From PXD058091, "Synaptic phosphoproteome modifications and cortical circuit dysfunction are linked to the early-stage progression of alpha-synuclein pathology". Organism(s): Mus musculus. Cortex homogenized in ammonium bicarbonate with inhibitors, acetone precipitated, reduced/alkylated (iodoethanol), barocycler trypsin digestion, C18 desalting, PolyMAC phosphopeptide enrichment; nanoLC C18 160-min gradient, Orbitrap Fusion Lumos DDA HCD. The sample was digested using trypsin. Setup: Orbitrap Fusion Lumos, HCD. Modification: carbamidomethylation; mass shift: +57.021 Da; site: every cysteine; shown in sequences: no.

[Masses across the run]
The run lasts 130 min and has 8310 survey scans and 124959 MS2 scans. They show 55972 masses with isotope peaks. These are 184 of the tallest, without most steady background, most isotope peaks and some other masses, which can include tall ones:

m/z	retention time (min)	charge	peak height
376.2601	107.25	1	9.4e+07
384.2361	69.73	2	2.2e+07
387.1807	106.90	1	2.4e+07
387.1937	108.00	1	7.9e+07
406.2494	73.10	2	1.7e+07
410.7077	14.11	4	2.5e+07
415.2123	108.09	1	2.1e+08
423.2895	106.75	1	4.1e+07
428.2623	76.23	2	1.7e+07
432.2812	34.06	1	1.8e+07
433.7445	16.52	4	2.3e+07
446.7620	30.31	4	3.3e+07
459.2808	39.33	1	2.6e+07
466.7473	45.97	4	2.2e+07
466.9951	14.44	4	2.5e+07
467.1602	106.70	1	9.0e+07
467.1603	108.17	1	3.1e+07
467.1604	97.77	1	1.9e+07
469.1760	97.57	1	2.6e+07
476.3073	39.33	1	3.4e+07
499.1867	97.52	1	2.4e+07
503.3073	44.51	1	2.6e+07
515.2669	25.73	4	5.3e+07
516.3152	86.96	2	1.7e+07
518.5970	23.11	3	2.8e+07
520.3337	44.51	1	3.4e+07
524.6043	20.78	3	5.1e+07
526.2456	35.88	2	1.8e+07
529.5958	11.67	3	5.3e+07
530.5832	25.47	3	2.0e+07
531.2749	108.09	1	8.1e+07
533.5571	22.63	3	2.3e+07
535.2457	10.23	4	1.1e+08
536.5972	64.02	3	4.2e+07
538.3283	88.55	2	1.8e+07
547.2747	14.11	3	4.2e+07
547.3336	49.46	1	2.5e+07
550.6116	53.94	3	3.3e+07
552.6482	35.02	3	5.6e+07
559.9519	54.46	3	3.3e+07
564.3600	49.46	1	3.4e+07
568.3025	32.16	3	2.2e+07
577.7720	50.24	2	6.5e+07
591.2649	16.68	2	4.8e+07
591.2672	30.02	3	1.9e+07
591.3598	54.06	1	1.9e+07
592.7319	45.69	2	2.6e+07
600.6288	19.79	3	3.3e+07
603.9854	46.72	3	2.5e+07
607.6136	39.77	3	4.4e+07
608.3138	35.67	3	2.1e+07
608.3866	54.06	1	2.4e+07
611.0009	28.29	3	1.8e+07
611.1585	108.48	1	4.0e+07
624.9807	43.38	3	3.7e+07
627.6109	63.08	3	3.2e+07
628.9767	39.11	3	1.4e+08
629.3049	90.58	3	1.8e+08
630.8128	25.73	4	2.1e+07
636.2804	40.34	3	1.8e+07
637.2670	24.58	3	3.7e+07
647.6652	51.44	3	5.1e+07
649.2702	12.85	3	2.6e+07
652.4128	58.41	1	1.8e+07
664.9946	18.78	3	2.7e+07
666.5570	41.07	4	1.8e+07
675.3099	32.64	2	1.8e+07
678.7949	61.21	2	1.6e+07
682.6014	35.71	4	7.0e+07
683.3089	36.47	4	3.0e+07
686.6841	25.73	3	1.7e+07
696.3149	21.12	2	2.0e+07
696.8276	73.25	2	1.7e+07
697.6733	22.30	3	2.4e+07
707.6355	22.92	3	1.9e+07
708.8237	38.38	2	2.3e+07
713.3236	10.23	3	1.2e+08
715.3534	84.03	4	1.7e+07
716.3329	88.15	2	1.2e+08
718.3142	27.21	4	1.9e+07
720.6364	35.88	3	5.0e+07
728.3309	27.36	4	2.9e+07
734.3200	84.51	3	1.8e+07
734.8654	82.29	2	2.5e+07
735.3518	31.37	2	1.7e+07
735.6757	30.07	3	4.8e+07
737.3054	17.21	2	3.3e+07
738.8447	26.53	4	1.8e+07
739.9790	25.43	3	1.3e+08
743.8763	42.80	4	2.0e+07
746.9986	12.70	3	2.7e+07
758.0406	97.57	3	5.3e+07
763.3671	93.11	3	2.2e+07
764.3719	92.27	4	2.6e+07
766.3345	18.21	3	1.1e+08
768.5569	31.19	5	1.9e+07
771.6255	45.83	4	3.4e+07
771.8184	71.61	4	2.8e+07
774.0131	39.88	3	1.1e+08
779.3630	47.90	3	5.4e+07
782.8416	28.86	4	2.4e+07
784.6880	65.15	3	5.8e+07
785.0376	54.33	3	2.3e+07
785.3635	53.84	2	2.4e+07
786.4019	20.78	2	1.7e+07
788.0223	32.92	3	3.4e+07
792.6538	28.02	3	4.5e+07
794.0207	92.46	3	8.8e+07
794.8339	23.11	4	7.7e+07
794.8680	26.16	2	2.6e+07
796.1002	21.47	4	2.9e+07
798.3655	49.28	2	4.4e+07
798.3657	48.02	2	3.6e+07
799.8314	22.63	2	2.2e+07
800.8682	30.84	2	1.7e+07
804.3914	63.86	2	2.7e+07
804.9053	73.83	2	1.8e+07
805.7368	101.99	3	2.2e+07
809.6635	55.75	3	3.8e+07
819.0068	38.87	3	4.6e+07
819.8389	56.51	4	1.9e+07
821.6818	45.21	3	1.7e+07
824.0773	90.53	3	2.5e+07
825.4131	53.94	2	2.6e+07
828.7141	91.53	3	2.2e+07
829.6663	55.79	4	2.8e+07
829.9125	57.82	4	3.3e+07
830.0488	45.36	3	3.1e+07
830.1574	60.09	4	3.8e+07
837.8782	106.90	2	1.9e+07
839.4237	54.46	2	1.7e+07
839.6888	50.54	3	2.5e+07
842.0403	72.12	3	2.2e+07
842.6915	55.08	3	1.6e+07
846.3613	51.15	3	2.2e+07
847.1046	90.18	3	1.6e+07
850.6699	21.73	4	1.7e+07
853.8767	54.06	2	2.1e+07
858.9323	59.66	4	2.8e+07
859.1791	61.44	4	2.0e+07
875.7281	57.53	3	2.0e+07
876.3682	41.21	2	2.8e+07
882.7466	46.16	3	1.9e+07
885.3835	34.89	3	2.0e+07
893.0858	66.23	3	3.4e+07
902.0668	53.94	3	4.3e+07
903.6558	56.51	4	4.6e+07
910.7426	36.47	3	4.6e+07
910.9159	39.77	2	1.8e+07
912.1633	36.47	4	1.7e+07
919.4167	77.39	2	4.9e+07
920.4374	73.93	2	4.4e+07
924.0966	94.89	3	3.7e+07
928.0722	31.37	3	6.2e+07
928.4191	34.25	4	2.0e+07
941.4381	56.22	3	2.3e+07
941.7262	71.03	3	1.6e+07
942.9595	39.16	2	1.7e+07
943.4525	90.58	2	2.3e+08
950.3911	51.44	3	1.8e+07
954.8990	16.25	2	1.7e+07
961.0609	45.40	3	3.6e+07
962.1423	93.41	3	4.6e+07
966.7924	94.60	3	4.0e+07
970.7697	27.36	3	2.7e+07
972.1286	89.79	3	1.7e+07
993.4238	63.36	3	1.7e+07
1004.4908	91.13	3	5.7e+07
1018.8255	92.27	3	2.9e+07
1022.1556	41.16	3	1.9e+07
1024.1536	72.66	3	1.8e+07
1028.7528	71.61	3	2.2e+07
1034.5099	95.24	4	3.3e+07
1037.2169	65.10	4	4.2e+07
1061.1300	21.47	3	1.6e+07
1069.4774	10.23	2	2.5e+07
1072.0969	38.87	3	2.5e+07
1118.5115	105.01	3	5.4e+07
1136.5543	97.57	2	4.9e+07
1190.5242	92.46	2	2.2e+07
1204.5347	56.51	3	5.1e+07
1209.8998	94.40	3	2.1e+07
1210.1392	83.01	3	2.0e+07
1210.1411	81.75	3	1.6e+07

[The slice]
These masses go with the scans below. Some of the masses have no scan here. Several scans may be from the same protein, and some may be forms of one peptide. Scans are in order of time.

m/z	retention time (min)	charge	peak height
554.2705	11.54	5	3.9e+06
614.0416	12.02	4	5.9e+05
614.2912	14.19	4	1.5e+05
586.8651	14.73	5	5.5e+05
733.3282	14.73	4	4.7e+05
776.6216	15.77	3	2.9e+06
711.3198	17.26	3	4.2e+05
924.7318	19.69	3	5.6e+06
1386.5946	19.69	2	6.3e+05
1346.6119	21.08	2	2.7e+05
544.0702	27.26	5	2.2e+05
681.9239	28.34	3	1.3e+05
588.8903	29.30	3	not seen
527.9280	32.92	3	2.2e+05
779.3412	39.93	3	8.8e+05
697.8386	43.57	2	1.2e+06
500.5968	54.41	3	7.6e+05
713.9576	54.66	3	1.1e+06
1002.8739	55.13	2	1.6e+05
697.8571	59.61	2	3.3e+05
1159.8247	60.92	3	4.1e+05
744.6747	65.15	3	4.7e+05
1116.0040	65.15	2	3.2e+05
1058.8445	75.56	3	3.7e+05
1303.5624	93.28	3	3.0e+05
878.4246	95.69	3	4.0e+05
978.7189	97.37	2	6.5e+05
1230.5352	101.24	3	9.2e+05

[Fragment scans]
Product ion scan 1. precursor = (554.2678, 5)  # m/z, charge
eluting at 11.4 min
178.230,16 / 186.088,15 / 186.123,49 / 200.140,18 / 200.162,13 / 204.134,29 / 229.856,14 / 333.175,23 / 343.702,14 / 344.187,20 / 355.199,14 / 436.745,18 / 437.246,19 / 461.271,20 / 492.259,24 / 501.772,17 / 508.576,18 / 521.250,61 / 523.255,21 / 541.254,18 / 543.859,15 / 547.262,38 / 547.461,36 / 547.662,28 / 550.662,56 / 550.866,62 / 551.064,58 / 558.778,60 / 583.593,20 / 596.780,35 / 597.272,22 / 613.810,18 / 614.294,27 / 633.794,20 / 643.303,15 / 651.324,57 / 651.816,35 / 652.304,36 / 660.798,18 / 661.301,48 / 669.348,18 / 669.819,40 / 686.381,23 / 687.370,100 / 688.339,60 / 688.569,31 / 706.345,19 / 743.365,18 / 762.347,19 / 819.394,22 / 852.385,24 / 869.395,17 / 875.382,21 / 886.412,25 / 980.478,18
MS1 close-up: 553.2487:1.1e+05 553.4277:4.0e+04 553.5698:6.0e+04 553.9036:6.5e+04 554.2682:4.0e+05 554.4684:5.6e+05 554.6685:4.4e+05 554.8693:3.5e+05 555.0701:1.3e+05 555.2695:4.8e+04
Top candidate: QGKPEEEAKPDEQGQDEGKPEKQ(+0.98)GK
Confidence: strong, 90%
Also possible: n/a
Fragment ions: b2 186.088, y2-H2O 186.123, internal AK 200.140, y2 204.134, y3 333.175, y6^2 344.187, internal KPE 355.199, y8^2 436.745, y8^2 13C 437.246, y4 461.271, y9-H2O^2 492.259, b14^3 508.576, b5-NH3 523.255, p-H2O^5 550.662, p-NH3^5 550.866, p-NH3^5 13C 551.064, y10^2 558.778, b11-NH3^2 596.780, y11-H2O^2 613.810, y11-NH3^2 614.294, y12^2 651.324, b6-NH3 652.304, b12-H2O^2 660.798, b12-NH3^2 661.301, y6-H2O 669.348, b12^2 669.819, y6 687.370, y13-H2O^2 706.345, b14^2 762.347, b8-NH3 852.385, b8 869.395, b16-NH3^2 875.382, b9-NH3 980.478

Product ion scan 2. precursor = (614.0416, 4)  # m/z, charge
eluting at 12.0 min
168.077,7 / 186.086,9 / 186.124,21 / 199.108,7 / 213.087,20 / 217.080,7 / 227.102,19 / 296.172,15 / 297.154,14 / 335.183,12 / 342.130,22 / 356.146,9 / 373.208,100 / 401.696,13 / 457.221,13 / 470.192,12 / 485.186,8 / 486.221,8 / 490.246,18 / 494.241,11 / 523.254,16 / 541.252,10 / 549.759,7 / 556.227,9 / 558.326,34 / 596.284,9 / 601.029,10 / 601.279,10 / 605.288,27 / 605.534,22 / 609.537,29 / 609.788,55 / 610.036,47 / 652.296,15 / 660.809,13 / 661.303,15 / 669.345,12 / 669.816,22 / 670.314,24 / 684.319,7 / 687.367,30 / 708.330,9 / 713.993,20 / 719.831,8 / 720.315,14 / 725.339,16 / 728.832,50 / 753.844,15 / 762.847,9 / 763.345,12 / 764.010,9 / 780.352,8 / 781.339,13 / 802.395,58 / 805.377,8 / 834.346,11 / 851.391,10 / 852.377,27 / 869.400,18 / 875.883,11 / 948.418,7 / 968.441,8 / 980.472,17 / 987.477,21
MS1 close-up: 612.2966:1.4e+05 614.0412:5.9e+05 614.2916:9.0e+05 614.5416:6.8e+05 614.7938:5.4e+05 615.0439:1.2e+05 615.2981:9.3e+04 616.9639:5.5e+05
Relative to scan 1, the neutral mass is about 314.17 Da lighter. Shared peaks include scan 1's b2, b8 and b12^2. Shifted by that mass, divided by the ion's charge: that scan's y6 to 373.208 (y3 here), y10^2 to 401.696 (y7^2 here), y12^2 to 494.241 (y9^2 here).
Top candidate: QGKPEEEAKPDEQGQDEGKPEK
Confidence: very strong, 99%
Also possible: n/a
Fragment ions: b2-H2O 168.077, b2 186.086, internal GK 186.124, internal PE-CO 199.108, internal PD 213.087, internal PE 227.102, b3-H2O 296.172, b3-NH3 297.154, y6-H2O^2 335.183, internal PDE 342.130, internal PEE 356.146, y3 373.208, y7^2 401.696, y8-NH3^2 457.221, internal PEEE 485.186, y13^3 486.221, b9-H2O^2 490.246, y9^2 494.241, b5-NH3 523.254, y10-NH3^2 549.759, internal PEEEA 556.227, y5 558.326, b11-H2O^2 596.284, b11^2 605.288, p-H2O^4 609.537, p-NH3^4 609.788, p-NH3^4 13C 610.036, b6-NH3 652.296, b12-H2O^2 660.809, b12-NH3^2 661.303, b12^2 669.816, b12^2 13C 670.314, internal PEEEAK 684.319, y6 687.367, y19^3 713.993, y13-H2O^2 719.831, y13-NH3^2 720.315, y13^2 728.832, b14-NH3^2 753.844, b7-H2O 780.352, b7-NH3 781.339, y7 802.395, b8-H2O 851.391, b8-NH3 852.377, b8 869.400, b17^2 948.418, b9-NH3 980.472, y9 987.477

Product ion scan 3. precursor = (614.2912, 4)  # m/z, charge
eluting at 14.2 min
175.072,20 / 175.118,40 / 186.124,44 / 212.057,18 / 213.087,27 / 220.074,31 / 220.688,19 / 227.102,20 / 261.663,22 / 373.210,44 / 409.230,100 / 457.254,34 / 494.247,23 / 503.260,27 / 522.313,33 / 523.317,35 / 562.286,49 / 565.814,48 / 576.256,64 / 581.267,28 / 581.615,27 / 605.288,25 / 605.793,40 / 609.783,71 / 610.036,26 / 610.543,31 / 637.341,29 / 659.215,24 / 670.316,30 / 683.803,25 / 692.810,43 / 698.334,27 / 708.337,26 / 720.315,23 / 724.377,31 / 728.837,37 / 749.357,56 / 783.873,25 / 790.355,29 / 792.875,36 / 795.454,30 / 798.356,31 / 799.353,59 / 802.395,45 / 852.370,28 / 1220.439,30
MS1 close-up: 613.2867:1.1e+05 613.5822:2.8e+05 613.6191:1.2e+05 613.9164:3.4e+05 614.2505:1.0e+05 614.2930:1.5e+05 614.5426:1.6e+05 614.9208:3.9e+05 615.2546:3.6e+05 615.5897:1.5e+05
Relative to scan 2, the neutral mass is about 1.00 Da heavier. Recurring here: scan 2's y3, y7, y9^2 and y13^2. Shifted by that mass, divided by the ion's charge: scan 2's b11^2 to 605.793.
Top candidate: Q(+0.98)GKPEEEAKPDEQGQDEGKPEK
Confidence: weak, 50%
Also possible: QGKPEEEAKPDEQGQDEGKPEK selected as M+1 [very weak, 35%]
Deamidation and a 13C precursor both add about 1 Da.
Fragment ions (first sequence): y3 373.210, y9^2 494.247, b11^2 605.793, p-H2O^4 609.783, p-NH3^4 610.036, b6 670.316, y13-NH3^2 720.315, y13^2 728.837, y14-H2O^2 783.873, y14^2 792.875, b7 799.353, y7 802.395, b8-H2O 852.370

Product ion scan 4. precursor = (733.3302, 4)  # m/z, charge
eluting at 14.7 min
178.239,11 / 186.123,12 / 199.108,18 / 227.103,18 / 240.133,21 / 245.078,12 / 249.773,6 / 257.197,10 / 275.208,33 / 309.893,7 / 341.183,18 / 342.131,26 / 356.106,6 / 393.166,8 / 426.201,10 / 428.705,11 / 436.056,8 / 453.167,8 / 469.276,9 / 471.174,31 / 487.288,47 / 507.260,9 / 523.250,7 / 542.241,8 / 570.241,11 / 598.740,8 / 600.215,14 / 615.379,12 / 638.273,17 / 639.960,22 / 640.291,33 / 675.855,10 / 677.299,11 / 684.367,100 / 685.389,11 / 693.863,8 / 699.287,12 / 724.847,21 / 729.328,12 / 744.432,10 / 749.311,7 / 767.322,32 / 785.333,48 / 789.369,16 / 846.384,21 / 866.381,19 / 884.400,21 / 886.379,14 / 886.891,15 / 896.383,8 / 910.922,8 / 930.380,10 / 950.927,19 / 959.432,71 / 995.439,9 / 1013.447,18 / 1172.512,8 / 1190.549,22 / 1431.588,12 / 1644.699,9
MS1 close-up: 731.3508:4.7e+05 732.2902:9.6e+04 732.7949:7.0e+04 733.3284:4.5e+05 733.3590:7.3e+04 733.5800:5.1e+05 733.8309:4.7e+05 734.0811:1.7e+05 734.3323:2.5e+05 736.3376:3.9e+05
Top candidate: EGKPEDEVEPEDEEKSDEDEKPDKK
Confidence: strong, 90%
Also possible: n/a
Fragment ions: internal GK 186.123, internal PE-CO 199.108, internal PE 227.103, internal ED 245.078, y2-H2O 257.197, y2 275.208, internal KPD 341.183, internal PED 342.131, b7^2 393.166, y4-H2O 469.276, internal PEDE 471.174, y4 487.288, b5-H2O 523.250, internal PEDEV 570.241, internal PEDEE 600.215, y5 615.379, b6-H2O 638.273, y16^3 639.960, y16^3 13C 640.291, internal PEDEVE 699.287, y6 744.432, b7-H2O 767.322, b7 785.333, y14^2 846.384, b8-H2O 866.381, b8 884.400, y15^2 910.922, y16-NH3^2 950.927, y16^2 959.432, b9-H2O 995.439, b9 1013.447, y10 1190.549

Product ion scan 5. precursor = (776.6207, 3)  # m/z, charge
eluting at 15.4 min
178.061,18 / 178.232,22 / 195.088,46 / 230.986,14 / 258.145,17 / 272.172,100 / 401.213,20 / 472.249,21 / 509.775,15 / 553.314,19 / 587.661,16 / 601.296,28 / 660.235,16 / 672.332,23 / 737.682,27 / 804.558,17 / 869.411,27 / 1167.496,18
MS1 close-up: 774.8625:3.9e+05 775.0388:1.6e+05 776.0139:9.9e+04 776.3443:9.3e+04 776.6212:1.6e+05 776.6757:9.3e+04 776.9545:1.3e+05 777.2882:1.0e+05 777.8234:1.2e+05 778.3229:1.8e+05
Top candidate: GHPS(+79.97)AGAEEEGGSDGS(+79.97)AAEAEPR
Confidence: weak, 45%
Also possible: GHPSAGAEEEGGS(+79.97)DGS(+79.97)AAEAEPR [very weak, 35%]; GHPS(+79.97)AGAEEEGGS(+79.97)DGSAAEAEPR [very weak, 5%]
The doubt is over which residue is modified.
Fragment ions (first sequence): b2 195.088, y2 272.172, y3 401.213, y4 472.249, y5 601.296, y6 672.332, y9-H3PO4 869.411

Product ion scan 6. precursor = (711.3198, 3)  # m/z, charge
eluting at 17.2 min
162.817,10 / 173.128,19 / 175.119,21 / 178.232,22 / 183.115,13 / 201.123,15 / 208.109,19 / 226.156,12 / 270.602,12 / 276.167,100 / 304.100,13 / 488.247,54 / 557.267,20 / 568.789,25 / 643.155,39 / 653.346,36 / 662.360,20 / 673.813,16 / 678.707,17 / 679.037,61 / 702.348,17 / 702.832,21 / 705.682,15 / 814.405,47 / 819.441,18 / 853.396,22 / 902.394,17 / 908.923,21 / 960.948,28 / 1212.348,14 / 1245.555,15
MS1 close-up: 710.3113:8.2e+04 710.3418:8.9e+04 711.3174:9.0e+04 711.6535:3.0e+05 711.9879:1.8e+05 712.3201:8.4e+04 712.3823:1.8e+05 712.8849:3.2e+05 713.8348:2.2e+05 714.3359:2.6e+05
Top candidate: LSQSVHHGASSEGSLS(+79.97)PDTR
Confidence: strong, 85%
Also possible: LSQSVHHGASSEGS(+79.97)LSPDTR [very weak, 5%]
The doubt is over which residue is modified.
Fragment ions (first sequence): a2 173.128, y1 175.119, b2-H2O 183.115, b2 201.123, y2 276.167, y4 488.247, y5-H3PO4 557.267, b14-H2O^2 673.813, y8-H3PO4 814.405, y17-H3PO4^2 853.396, y17^2 902.394, y19-H3PO4^2 960.948

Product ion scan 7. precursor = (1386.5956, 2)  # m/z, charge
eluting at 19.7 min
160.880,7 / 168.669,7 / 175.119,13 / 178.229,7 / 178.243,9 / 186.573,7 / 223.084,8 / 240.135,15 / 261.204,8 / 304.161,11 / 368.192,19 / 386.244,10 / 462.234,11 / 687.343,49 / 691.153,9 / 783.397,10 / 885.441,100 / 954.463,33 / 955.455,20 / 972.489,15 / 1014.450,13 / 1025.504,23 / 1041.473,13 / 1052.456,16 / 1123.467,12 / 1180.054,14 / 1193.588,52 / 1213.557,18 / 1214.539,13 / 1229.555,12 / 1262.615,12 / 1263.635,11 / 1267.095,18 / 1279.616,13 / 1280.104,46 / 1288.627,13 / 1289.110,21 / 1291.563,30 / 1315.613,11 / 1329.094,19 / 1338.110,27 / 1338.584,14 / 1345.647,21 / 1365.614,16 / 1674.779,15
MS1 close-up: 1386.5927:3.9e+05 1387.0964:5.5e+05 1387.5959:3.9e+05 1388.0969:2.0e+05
Top candidate: AKPAAQSEEETATS(+79.97)PAAS(+79.97)PTPQSAER
Confidence: strong, 85%
Also possible: n/a
Fragment ions: y1 175.119, internal PAA 240.135, y2 304.161, internal PAAQ 368.192, y4 462.234, y6 687.343, b8 783.397, y8 885.441, y9-H3PO4 954.463, y10-H3PO4 1025.504, b10 1041.473, y9 1052.456, y10 1123.467, y12-H3PO4 1193.588, b12 1213.557, y12 1291.563

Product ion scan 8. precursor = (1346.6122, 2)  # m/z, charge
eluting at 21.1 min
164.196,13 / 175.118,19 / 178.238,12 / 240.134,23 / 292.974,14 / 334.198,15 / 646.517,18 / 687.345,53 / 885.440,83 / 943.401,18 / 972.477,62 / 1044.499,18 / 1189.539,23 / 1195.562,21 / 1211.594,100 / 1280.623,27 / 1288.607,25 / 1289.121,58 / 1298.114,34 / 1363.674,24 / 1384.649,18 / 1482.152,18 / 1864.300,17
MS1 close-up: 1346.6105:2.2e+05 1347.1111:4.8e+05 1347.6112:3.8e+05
Compared with scan 7, this peptide measures about 79.97 Da lighter. Recurring here: that scan's y1, y6 and y8. Shifted by that mass: that scan's y9 to 972.477, y12 to 1211.594.
Top candidate: AKPAAQSEEETATS(+79.97)PAASPTPQSAER
Confidence: weak, 50%
Also possible: n/a
Fragment ions: y1 175.118, internal PAA 240.134, y6 687.345, y8 885.440, y9 972.477, b12-H2O 1195.562, y12 1211.594, y13-H3PO4 1280.623

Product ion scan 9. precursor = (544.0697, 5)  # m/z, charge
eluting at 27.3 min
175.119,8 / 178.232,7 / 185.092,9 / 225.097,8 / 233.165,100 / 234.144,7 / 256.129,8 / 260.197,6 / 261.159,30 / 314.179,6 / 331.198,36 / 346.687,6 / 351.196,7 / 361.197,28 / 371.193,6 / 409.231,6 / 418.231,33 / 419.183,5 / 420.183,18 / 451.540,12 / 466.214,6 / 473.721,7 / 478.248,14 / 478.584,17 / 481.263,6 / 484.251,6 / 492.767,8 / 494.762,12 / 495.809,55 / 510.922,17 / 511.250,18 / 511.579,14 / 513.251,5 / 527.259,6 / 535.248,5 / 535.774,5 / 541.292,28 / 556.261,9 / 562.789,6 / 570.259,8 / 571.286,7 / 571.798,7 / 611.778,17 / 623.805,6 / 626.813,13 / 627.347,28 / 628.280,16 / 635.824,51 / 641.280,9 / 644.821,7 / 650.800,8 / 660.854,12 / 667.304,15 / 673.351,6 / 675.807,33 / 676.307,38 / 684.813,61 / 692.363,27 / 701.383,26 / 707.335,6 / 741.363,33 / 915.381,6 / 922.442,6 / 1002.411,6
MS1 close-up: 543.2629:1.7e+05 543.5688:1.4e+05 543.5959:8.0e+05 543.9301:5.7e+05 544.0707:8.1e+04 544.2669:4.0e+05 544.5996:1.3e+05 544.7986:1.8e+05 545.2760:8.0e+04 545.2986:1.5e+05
Top candidate: SHASLPSDHHETPPAAPDKNPQNIR
Confidence: strong, 90%
Also possible: n/a
Fragment ions: y1 175.119, b2 225.097, y5^2 314.179, y9^3 361.197, b13^3 466.214, b5-H2O 478.248, y8-NH3^2 484.251, y8^2 492.767, b10^2 535.248, y9^2 541.292, b12-H2O^2 641.280, y12^2 660.854

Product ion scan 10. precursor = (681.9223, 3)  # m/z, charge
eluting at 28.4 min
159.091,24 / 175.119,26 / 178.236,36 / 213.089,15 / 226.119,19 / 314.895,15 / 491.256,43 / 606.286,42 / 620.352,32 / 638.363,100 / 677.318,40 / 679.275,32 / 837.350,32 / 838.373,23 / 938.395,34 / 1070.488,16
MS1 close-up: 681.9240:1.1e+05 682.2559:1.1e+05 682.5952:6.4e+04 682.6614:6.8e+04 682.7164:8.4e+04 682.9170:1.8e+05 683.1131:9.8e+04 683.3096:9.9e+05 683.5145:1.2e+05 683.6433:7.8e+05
Top candidate: AKS(+79.97)PSS(+79.97)DSWTCADASTGR
Confidence: very weak, 25%
Also possible: AKS(+79.97)PS(+79.97)SDSWTCADASTGR [very weak, 25%]; AKS(+79.97)PSSDS(+79.97)WTCADASTGR [very weak, 20%]; AKSPS(+79.97)S(+79.97)DSWTCADASTGR [very weak, 5%]
The doubt is over which residue is modified.
Fragment ions (first sequence): W immonium 159.091, y1 175.119, y5 491.256, y6 606.286, y7 677.318, y8 837.350, y9 938.395

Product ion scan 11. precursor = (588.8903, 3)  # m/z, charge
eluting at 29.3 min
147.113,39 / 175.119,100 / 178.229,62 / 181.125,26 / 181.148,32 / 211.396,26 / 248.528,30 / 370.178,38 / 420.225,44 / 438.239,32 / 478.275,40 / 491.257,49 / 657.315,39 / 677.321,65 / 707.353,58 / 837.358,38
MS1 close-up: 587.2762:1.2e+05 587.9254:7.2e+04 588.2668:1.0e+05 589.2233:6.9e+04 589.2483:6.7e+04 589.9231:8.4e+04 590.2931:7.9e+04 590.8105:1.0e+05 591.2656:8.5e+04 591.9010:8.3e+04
Top candidate: S(+79.97)PSSDSWTCADASTGR
Confidence: weak, 60%
Also possible: SPSSDS(+79.97)WTCADASTGR [very weak, 10%]; SPS(+79.97)SDSWTCADASTGR [very weak, 10%]; SPSS(+79.97)DSWTCADASTGR [very weak, 5%]
The doubt is over which residue is modified.
Fragment ions (first sequence): y1 175.119, y5 491.257, y7 677.321, y8 837.358

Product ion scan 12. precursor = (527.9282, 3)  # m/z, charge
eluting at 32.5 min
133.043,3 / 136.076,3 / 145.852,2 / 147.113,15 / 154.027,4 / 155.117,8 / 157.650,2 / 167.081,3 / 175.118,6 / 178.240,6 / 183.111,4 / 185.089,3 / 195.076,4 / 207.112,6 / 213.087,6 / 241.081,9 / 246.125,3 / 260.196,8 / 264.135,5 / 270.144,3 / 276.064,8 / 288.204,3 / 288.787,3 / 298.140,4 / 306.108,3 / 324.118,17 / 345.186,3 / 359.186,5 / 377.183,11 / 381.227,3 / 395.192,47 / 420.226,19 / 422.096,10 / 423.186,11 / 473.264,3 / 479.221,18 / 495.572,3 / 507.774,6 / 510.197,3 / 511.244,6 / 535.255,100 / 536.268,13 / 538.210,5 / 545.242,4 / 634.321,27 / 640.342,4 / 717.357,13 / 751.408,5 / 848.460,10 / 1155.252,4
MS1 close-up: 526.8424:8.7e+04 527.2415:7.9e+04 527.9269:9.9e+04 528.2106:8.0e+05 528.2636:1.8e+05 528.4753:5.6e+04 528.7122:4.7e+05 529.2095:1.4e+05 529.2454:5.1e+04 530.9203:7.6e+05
Top candidate: FLAEQQSEIDCLK selected as M+1
Confidence: moderate, 80%
Also possible: n/a
Fragment ions: C(cam) immonium 133.043, y1 147.113, y2 260.196, y3 420.226, y4 535.255, b6 717.357

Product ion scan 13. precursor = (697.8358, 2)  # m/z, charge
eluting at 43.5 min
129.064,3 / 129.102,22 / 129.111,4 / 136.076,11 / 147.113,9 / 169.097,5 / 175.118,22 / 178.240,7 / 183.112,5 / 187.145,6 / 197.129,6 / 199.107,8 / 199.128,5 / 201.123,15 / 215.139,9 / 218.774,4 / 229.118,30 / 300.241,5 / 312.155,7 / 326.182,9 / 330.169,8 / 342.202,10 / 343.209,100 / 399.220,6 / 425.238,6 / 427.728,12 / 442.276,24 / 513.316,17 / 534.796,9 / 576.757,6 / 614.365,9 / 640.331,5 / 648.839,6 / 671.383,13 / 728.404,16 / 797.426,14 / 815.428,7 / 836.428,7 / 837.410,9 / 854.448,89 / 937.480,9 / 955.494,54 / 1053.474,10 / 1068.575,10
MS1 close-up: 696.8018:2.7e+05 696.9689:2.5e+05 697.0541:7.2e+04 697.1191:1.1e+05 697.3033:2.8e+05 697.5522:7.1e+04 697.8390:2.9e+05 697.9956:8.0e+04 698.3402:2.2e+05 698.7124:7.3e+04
Top candidate: LDLTGS(+79.97)GGTAVPAR
Confidence: very strong, 99%
Also possible: n/a
Fragment ions: internal PA 169.097, y1 175.118, internal LT-CO 187.145, internal VP 197.129, a2 201.123, internal LT 215.139, b2 229.118, y3-NH3 326.182, b3 342.202, y3 343.209, y9-H3PO4^2 399.220, b4-H2O 425.238, y10-H3PO4^2 427.728, y4 442.276, y5 513.316, y12-H3PO4^2 534.796, y6 614.365, y7 671.383, y8 728.404, y9-H3PO4 797.426, y10-H3PO4 854.448, y11-H3PO4 955.494, y11 1053.474, y12-H3PO4 1068.575

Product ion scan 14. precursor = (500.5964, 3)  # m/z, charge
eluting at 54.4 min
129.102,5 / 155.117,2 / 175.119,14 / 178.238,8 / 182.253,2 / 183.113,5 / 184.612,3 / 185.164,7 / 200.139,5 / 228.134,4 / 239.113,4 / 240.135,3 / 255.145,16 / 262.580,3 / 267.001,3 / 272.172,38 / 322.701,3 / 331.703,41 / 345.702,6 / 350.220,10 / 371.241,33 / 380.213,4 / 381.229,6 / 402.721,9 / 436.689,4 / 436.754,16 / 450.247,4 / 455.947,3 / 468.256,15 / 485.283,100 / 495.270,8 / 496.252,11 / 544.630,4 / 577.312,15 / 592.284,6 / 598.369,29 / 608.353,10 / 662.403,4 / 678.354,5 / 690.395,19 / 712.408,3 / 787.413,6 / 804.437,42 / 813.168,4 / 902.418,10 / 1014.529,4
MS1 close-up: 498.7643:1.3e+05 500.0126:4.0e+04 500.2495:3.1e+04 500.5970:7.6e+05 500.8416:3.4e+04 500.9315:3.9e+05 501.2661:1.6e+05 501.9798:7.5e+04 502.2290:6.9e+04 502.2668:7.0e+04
Top candidate: LVHTGS(+79.97)LNINVPR
Confidence: moderate, 80%
Also possible: LVHT(+79.97)GSLNINVPR [very weak, 20%]
The doubt is over which residue is modified.
Fragment ions (first sequence): y1 175.119, a2 185.164, internal LN-CO 200.139, internal LN 228.134, internal HT 239.113, y2-NH3 255.145, y2 272.172, b7-H3PO4^2 345.702, b3 350.220, y3 371.241, b8-H3PO4^2 402.721, y4-NH3 468.256, y4 485.283, b6-H3PO4 577.312, y5 598.369, b7-H3PO4 690.395, y6 712.408, b8-H3PO4 804.437, b8 902.418

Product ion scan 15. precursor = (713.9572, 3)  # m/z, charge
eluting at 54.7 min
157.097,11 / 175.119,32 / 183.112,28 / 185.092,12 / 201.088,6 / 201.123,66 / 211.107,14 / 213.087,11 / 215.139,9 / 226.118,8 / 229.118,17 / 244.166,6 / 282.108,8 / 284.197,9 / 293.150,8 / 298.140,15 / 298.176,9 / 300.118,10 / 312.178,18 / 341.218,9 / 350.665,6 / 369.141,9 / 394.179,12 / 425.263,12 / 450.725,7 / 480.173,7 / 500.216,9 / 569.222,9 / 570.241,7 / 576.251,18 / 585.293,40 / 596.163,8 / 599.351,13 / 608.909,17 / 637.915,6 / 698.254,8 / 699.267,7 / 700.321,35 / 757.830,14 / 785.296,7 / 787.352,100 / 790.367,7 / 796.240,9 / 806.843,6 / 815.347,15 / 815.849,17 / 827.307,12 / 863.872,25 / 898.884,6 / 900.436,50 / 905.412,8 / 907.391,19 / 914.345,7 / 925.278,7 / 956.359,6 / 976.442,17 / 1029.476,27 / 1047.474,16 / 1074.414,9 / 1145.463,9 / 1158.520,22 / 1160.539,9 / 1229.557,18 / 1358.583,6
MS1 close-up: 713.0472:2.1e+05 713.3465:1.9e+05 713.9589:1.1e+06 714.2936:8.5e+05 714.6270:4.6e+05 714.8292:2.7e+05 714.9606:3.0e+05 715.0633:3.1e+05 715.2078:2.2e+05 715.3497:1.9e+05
Top candidate: EVSPDS(+79.97)SEAEELSDCLHR
Confidence: moderate, 70%
Also possible: EVSPDSS(+79.97)EAEELSDCLHR [very weak, 30%]
The doubt is over which residue is modified.
Fragment ions (first sequence): internal SP-CO 157.097, y1 175.119, internal SP 185.092, internal EA 201.088, a2 201.123, b2-H2O 211.107, internal PD 213.087, b2 229.118, internal SPD-H2O 282.108, y4^2 293.150, b3-H2O 298.140, internal SPD 300.118, y2 312.178, y5^2 350.665, y6^2 394.179, y3 425.263, y7^2 450.725, y4 585.293, internal PDS(+79.97)SE 596.163, y15^3 608.909, y16^3 637.915, y5 700.321, y13-H3PO4^2 757.830, y6 787.352, y14-H3PO4^2 815.347, y14-H3PO4^2 13C 815.849, y15-H3PO4^2 863.872, y7 900.436, y16-H3PO4^2 907.391, y8 1029.476, y9 1158.520, y10 1229.557

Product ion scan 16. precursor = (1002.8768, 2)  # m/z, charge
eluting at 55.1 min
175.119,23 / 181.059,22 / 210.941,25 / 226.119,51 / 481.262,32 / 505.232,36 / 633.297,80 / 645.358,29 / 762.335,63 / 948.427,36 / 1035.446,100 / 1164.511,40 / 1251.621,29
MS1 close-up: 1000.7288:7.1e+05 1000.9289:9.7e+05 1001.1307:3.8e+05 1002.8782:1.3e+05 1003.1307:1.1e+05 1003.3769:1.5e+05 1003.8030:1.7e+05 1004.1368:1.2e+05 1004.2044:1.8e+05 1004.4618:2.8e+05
Top candidate: NSNS(+79.97)DGWESWEGASGEGR
Confidence: weak, 55%
Also possible: NS(+79.97)NSDGWESWEGASGEGR [very weak, 35%]
The doubt is over which residue is modified.
Fragment ions (first sequence): y1 175.119, y5 505.232, y7 633.297, y8 762.335, y9 948.427, y10 1035.446, y11 1164.511

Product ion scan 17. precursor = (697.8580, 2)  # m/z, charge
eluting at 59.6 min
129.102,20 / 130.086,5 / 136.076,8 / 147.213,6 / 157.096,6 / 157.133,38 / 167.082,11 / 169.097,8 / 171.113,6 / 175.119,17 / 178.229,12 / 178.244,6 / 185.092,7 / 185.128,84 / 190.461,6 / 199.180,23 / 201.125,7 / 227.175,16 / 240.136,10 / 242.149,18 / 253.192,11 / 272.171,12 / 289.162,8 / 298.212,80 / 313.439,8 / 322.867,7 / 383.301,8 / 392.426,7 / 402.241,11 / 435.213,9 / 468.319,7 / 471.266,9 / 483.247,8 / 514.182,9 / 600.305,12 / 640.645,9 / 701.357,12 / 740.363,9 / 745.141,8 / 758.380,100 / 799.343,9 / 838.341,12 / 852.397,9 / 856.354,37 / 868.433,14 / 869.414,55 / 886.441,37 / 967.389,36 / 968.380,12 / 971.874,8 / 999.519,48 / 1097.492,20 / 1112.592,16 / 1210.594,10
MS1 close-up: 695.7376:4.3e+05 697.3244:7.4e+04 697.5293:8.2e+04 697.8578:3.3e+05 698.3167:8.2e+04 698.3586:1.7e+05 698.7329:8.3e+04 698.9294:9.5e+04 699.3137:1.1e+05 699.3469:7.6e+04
Top candidate: ALLLQGTES(+79.97)LNR
Confidence: very strong, 98%
Also possible: n/a
Fragment ions: a2 157.133, y1 175.119, b2 185.128, internal LL-CO 199.180, internal LL 227.175, internal LQ 242.149, y2 289.162, b3 298.212, y3 402.241, internal LLLQ 468.319, y4-H3PO4 471.266, y5-H3PO4 600.305, y6-H3PO4 701.357, y7-H3PO4 758.380, y6 799.343, y7-H2O 838.341, y7 856.354, y8-H3PO4 886.441, y8-NH3 967.389, y9-H3PO4 999.519, y9 1097.492, y10-H3PO4 1112.592, y10 1210.594

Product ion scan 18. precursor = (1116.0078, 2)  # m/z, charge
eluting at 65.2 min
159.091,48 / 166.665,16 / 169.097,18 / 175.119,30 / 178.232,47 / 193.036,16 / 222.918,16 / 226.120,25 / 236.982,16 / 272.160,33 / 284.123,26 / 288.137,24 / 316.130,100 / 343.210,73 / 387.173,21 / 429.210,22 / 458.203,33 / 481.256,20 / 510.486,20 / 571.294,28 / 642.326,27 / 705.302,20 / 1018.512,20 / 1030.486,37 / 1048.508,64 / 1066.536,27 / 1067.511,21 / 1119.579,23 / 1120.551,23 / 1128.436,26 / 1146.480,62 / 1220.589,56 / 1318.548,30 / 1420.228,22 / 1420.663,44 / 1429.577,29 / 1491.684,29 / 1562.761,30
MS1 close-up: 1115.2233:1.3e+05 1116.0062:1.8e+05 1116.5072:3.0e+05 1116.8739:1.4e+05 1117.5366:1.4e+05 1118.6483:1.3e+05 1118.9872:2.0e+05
Top candidate: WEIAAAAAETAPTSTYSS(+79.97)PAR
Confidence: moderate, 75%
Also possible: WEIAAAAAETAPTSTYS(+79.97)SPAR [very weak, 5%]
The doubt is over which residue is modified.
Fragment ions (first sequence): W immonium 159.091, internal AP 169.097, y1 175.119, a2 288.137, b2 316.130, y3 343.210, b3 429.210, b5 571.294, b6 642.326, y10-H3PO4 1048.508, b11-H2O 1067.511, y10 1146.480, y12-H3PO4 1220.589, y12 1318.548, y14-H3PO4 1420.663, y16-H3PO4 1562.761

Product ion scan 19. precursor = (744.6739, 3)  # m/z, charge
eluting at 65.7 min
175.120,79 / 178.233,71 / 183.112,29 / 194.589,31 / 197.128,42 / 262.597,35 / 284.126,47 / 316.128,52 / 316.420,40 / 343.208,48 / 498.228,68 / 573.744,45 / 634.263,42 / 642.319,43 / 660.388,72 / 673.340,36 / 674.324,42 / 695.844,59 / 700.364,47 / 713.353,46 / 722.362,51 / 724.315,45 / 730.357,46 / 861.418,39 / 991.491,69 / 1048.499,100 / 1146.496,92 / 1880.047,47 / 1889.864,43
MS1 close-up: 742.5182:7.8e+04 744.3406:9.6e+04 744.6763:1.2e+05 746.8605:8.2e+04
Top candidate: WEIAAAAAETAPTSTYSS(+79.97)PAR selected as M+1
Confidence: weak, 60%
Also possible: WEIAAAAAETAPTSTYS(+79.97)SPAR selected as M+1 [very weak, 20%]; WEIAAAAAETAPTST(+79.97)YSSPAR selected as M+1 [very weak, 5%]
The doubt is over which residue is modified.
Fragment ions (first sequence): y1 175.120, b2 316.128, y3 343.208, y10^2 573.744, b6 642.319, b7 713.353, y13^2 724.315, y10-H3PO4 1048.499, y10 1146.496

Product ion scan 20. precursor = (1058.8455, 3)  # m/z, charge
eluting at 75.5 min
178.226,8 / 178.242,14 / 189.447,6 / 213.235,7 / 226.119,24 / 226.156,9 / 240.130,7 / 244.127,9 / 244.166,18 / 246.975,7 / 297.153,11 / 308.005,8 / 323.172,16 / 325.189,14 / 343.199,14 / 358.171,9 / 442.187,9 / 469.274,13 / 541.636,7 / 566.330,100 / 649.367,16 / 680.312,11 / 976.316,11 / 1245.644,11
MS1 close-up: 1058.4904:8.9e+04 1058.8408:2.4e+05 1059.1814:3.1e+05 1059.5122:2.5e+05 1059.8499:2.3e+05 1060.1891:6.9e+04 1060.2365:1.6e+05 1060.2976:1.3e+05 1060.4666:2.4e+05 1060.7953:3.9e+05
Top candidate: DKVATLAEGKEWSLESSPAQNWT(+79.97)PPQPK
Confidence: weak, 60%
Also possible: DKVATLAEGKEWSLESS(+79.97)PAQNWTPPQPK [very weak, 20%]; DKVATLAEGKEWSLES(+79.97)SPAQNWTPPQPK [very weak, 5%]
The doubt is over which residue is modified.
Fragment ions (first sequence): b2-H2O 226.119, y2-H2O 226.156, b2 244.127, y2 244.166, internal PPQ 323.172, b3-H2O 325.189, b3 343.199, y4 469.274, y5 566.330, y6-H3PO4 649.367, y11-H3PO4 1245.644

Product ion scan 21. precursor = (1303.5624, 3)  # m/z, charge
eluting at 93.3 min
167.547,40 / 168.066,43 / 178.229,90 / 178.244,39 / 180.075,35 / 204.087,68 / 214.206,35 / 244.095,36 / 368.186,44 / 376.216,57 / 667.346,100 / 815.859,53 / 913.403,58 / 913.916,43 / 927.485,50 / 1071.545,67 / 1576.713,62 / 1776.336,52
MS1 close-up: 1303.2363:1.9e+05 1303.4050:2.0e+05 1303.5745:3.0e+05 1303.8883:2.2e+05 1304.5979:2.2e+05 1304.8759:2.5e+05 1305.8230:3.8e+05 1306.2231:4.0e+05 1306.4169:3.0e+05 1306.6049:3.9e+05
Top candidate: NMQPTESADSLVEY(+79.97)GEGDQSIFNEDGSFIGAYTGAK selected as M+1
Confidence: very weak, 20%
Also possible: NMQPTESADS(+79.97)LVEYGEGDQSIFNEDGSFIGAYTGAK selected as M+1 [very weak, 15%]; NMQPTES(+79.97)ADSLVEYGEGDQSIFNEDGSFIGAYTGAK selected as M+1 [very weak, 10%]; NMQPT(+79.97)ESADSLVEYGEGDQSIFNEDGSFIGAYTGAK selected as M+1 [very weak, 5%]
The doubt is over which residue is modified.
Fragment ions (first sequence): y4 376.216, y9 927.485, y11 1071.545, y15 1576.713

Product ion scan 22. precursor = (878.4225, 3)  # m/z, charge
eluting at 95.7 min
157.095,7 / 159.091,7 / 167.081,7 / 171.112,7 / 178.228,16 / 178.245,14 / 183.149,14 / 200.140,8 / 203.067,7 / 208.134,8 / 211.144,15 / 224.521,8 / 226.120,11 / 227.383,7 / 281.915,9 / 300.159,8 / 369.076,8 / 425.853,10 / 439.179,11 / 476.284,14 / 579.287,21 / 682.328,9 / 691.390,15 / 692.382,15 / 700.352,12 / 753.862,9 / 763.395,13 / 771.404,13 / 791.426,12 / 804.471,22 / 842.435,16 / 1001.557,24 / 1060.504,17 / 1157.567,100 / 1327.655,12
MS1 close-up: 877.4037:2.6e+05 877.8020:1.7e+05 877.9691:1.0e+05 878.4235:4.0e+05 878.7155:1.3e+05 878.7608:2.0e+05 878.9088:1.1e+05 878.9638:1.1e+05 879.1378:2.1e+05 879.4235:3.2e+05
Top candidate: TLS(+79.97)PSEEAQGLLGLPSMAAEVEAPR
Confidence: weak, 60%
Also possible: TLSPS(+79.97)EEAQGLLGLPSMAAEVEAPR [very weak, 15%]; T(+79.97)LSPSEEAQGLLGLPSMAAEVEAPR [very weak, 10%]
The doubt is over which residue is modified.
Fragment ions (first sequence): y11^2 579.287, y6 700.352, y7 771.404, y8 842.435, y10 1060.504, y11 1157.567, y13 1327.655

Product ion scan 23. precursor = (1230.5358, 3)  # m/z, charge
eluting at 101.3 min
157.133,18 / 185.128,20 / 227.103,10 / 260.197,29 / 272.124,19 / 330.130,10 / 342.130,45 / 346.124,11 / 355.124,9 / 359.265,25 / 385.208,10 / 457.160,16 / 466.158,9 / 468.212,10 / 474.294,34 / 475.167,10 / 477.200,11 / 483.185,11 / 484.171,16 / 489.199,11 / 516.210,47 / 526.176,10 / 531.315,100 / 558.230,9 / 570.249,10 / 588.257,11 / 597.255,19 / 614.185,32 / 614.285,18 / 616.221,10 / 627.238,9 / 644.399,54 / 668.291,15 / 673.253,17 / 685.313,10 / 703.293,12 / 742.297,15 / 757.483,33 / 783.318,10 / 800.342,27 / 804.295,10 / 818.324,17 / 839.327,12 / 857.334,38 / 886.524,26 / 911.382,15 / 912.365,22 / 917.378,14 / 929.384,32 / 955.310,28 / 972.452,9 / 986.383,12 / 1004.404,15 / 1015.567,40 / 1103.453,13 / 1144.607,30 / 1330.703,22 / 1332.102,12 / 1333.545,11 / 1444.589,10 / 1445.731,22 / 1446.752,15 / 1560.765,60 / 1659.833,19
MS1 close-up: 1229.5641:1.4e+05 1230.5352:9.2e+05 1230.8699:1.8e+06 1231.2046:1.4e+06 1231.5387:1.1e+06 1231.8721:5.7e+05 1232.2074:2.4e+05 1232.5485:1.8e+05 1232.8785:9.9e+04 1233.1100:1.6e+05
Top candidate: ALENGEADEPSFS(+79.97)DPEDFVDDVSEEELLGDVLK
Confidence: moderate, 65%
Also possible: ALENGEADEPS(+79.97)FSDPEDFVDDVSEEELLGDVLK [very weak, 35%]
The doubt is over which residue is modified.
Fragment ions (first sequence): a2 157.133, b2 185.128, internal EP 227.103, y2 260.197, internal GDV 272.124, internal VDD 330.130, internal DEP 342.130, internal SEE 346.124, y3 359.265, internal LGDV 385.208, internal DPED 457.160, b5-NH3 468.212, y4 474.294, internal SEEE 475.167, internal DFVD 477.200, internal PEDF 489.199, y5 531.315, b6-NH3 597.255, internal PSFS(+79.97)D 614.185, b6 614.285, y6 644.399, b7-NH3 668.291, b7 685.313, internal PEDFVD 703.293, y7 757.483, b8-NH3 783.318, b8 800.342, y8 886.524, b9-H2O 911.382, b9-NH3 912.365, b9 929.384, y9 1015.567, y10 1144.607, y12 1330.703, y24-H3PO4^2 1332.102, b14-H3PO4 1444.589, y13 1445.731, y14 1560.765, y15 1659.833

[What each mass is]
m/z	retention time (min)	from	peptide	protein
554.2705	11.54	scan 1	QGKPEEEAKPDEQGQDEGKPEKQ(+0.98)GK	Tceal3
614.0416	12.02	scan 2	QGKPEEEAKPDEQGQDEGKPEK	Tceal3
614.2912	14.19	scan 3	Q(+0.98)GKPEEEAKPDEQGQDEGKPEK (uncertain)	Tceal3
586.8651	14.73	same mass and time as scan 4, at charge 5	EGKPEDEVEPEDEEKSDEDEKPDKK	Tceal3
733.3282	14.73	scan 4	EGKPEDEVEPEDEEKSDEDEKPDKK	Tceal3
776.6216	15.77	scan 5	GHPS(+79.97)AGAEEEGGSDGS(+79.97)AAEAEPR (site uncertain)	Eif3b
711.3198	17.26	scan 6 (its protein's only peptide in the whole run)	LSQSVHHGASSEGSLS(+79.97)PDTR (site uncertain)	Wasf3 (rests on one peptide)
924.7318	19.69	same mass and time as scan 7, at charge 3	AKPAAQSEEETATS(+79.97)PAAS(+79.97)PTPQSAER	Eif3b
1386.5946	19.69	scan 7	AKPAAQSEEETATS(+79.97)PAAS(+79.97)PTPQSAER	Eif3b
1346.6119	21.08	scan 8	AKPAAQSEEETATS(+79.97)PAASPTPQSAER (uncertain)	Eif3b, if the peptide is right
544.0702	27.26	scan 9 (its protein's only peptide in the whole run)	SHASLPSDHHETPPAAPDKNPQNIR	Chl1 (rests on one peptide)
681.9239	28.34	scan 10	AKS(+79.97)PSS(+79.97)DSWTCADASTGR (only a guess)	Arfgap1, if the peptide is right
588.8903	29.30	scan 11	S(+79.97)PSSDSWTCADASTGR (site uncertain)	Arfgap1
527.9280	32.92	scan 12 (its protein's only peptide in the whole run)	FLAEQQSEIDCLK selected as M+1 (uncertain)	Tpr, if the peptide is right (rests on one peptide)
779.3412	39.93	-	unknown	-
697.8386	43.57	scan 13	LDLTGS(+79.97)GGTAVPAR	Hspa12a
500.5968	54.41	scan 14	LVHTGS(+79.97)LNINVPR (site uncertain)	Pde4a
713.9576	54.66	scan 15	EVSPDS(+79.97)SEAEELSDCLHR (site uncertain)	Clcc1
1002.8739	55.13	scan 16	NSNS(+79.97)DGWESWEGASGEGR (site uncertain)	Arfgap1
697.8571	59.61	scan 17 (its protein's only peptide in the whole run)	ALLLQGTES(+79.97)LNR	Vti1b (rests on one peptide)
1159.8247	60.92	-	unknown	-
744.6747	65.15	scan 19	WEIAAAAAETAPTSTYSS(+79.97)PAR selected as M+1 (site uncertain)	a variant or close relative of Hspa12a
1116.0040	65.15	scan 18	WEIAAAAAETAPTSTYSS(+79.97)PAR (site uncertain)	a variant or close relative of Hspa12a
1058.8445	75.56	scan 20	DKVATLAEGKEWSLESSPAQNWT(+79.97)PPQPK (site uncertain)	Arfgap1
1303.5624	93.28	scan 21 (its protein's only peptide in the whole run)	NMQPTESADSLVEY(+79.97)GEGDQSIFNEDGSFIGAYTGAK selected as M+1 (only a guess)	Chl1, if the peptide is right (rests on one peptide)
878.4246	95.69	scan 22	TLS(+79.97)PSEEAQGLLGLPSMAAEVEAPR (site uncertain)	Pde4a
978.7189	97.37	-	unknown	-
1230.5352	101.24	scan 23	ALENGEADEPSFS(+79.97)DPEDFVDDVSEEELLGDVLK (site uncertain)	Eif3b

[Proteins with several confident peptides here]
- Scans 1, 2, 3 and 4: 3 peptides of Transcription elongation factor A protein-like 3 (Tceal3, Q8R0A5). These scans cover residues 15-39 and 46-70 of its 200 residues.
- Scans 5, 7 and 23: 3 peptides of Eukaryotic translation initiation factor 3 subunit B (Eif3b, Q8JZQ9). These scans cover residues 62-87 and 108-163 of its 803 residues. Scan 8 may belong here too.
- Scans 11, 16 and 20: 3 peptides of ADP-ribosylation factor GTPase-activating protein 1 (Arfgap1, Q9EPJ9). These scans cover residues 113-140, 342-357 and 376-393 of its 414 residues. Scan 10 may belong here too.
- Scans 13, 18 and 19: 2 peptides of Heat shock 70 kDa protein 12A (Hspa12a, Q8K0U4) or of its close relatives.
- Scans 14 and 22: 2 peptides of 3',5'-cyclic-AMP phosphodiesterase 4A (Pde4a, O89084). These scans cover residues 328-340 and 784-808 of its 844 residues.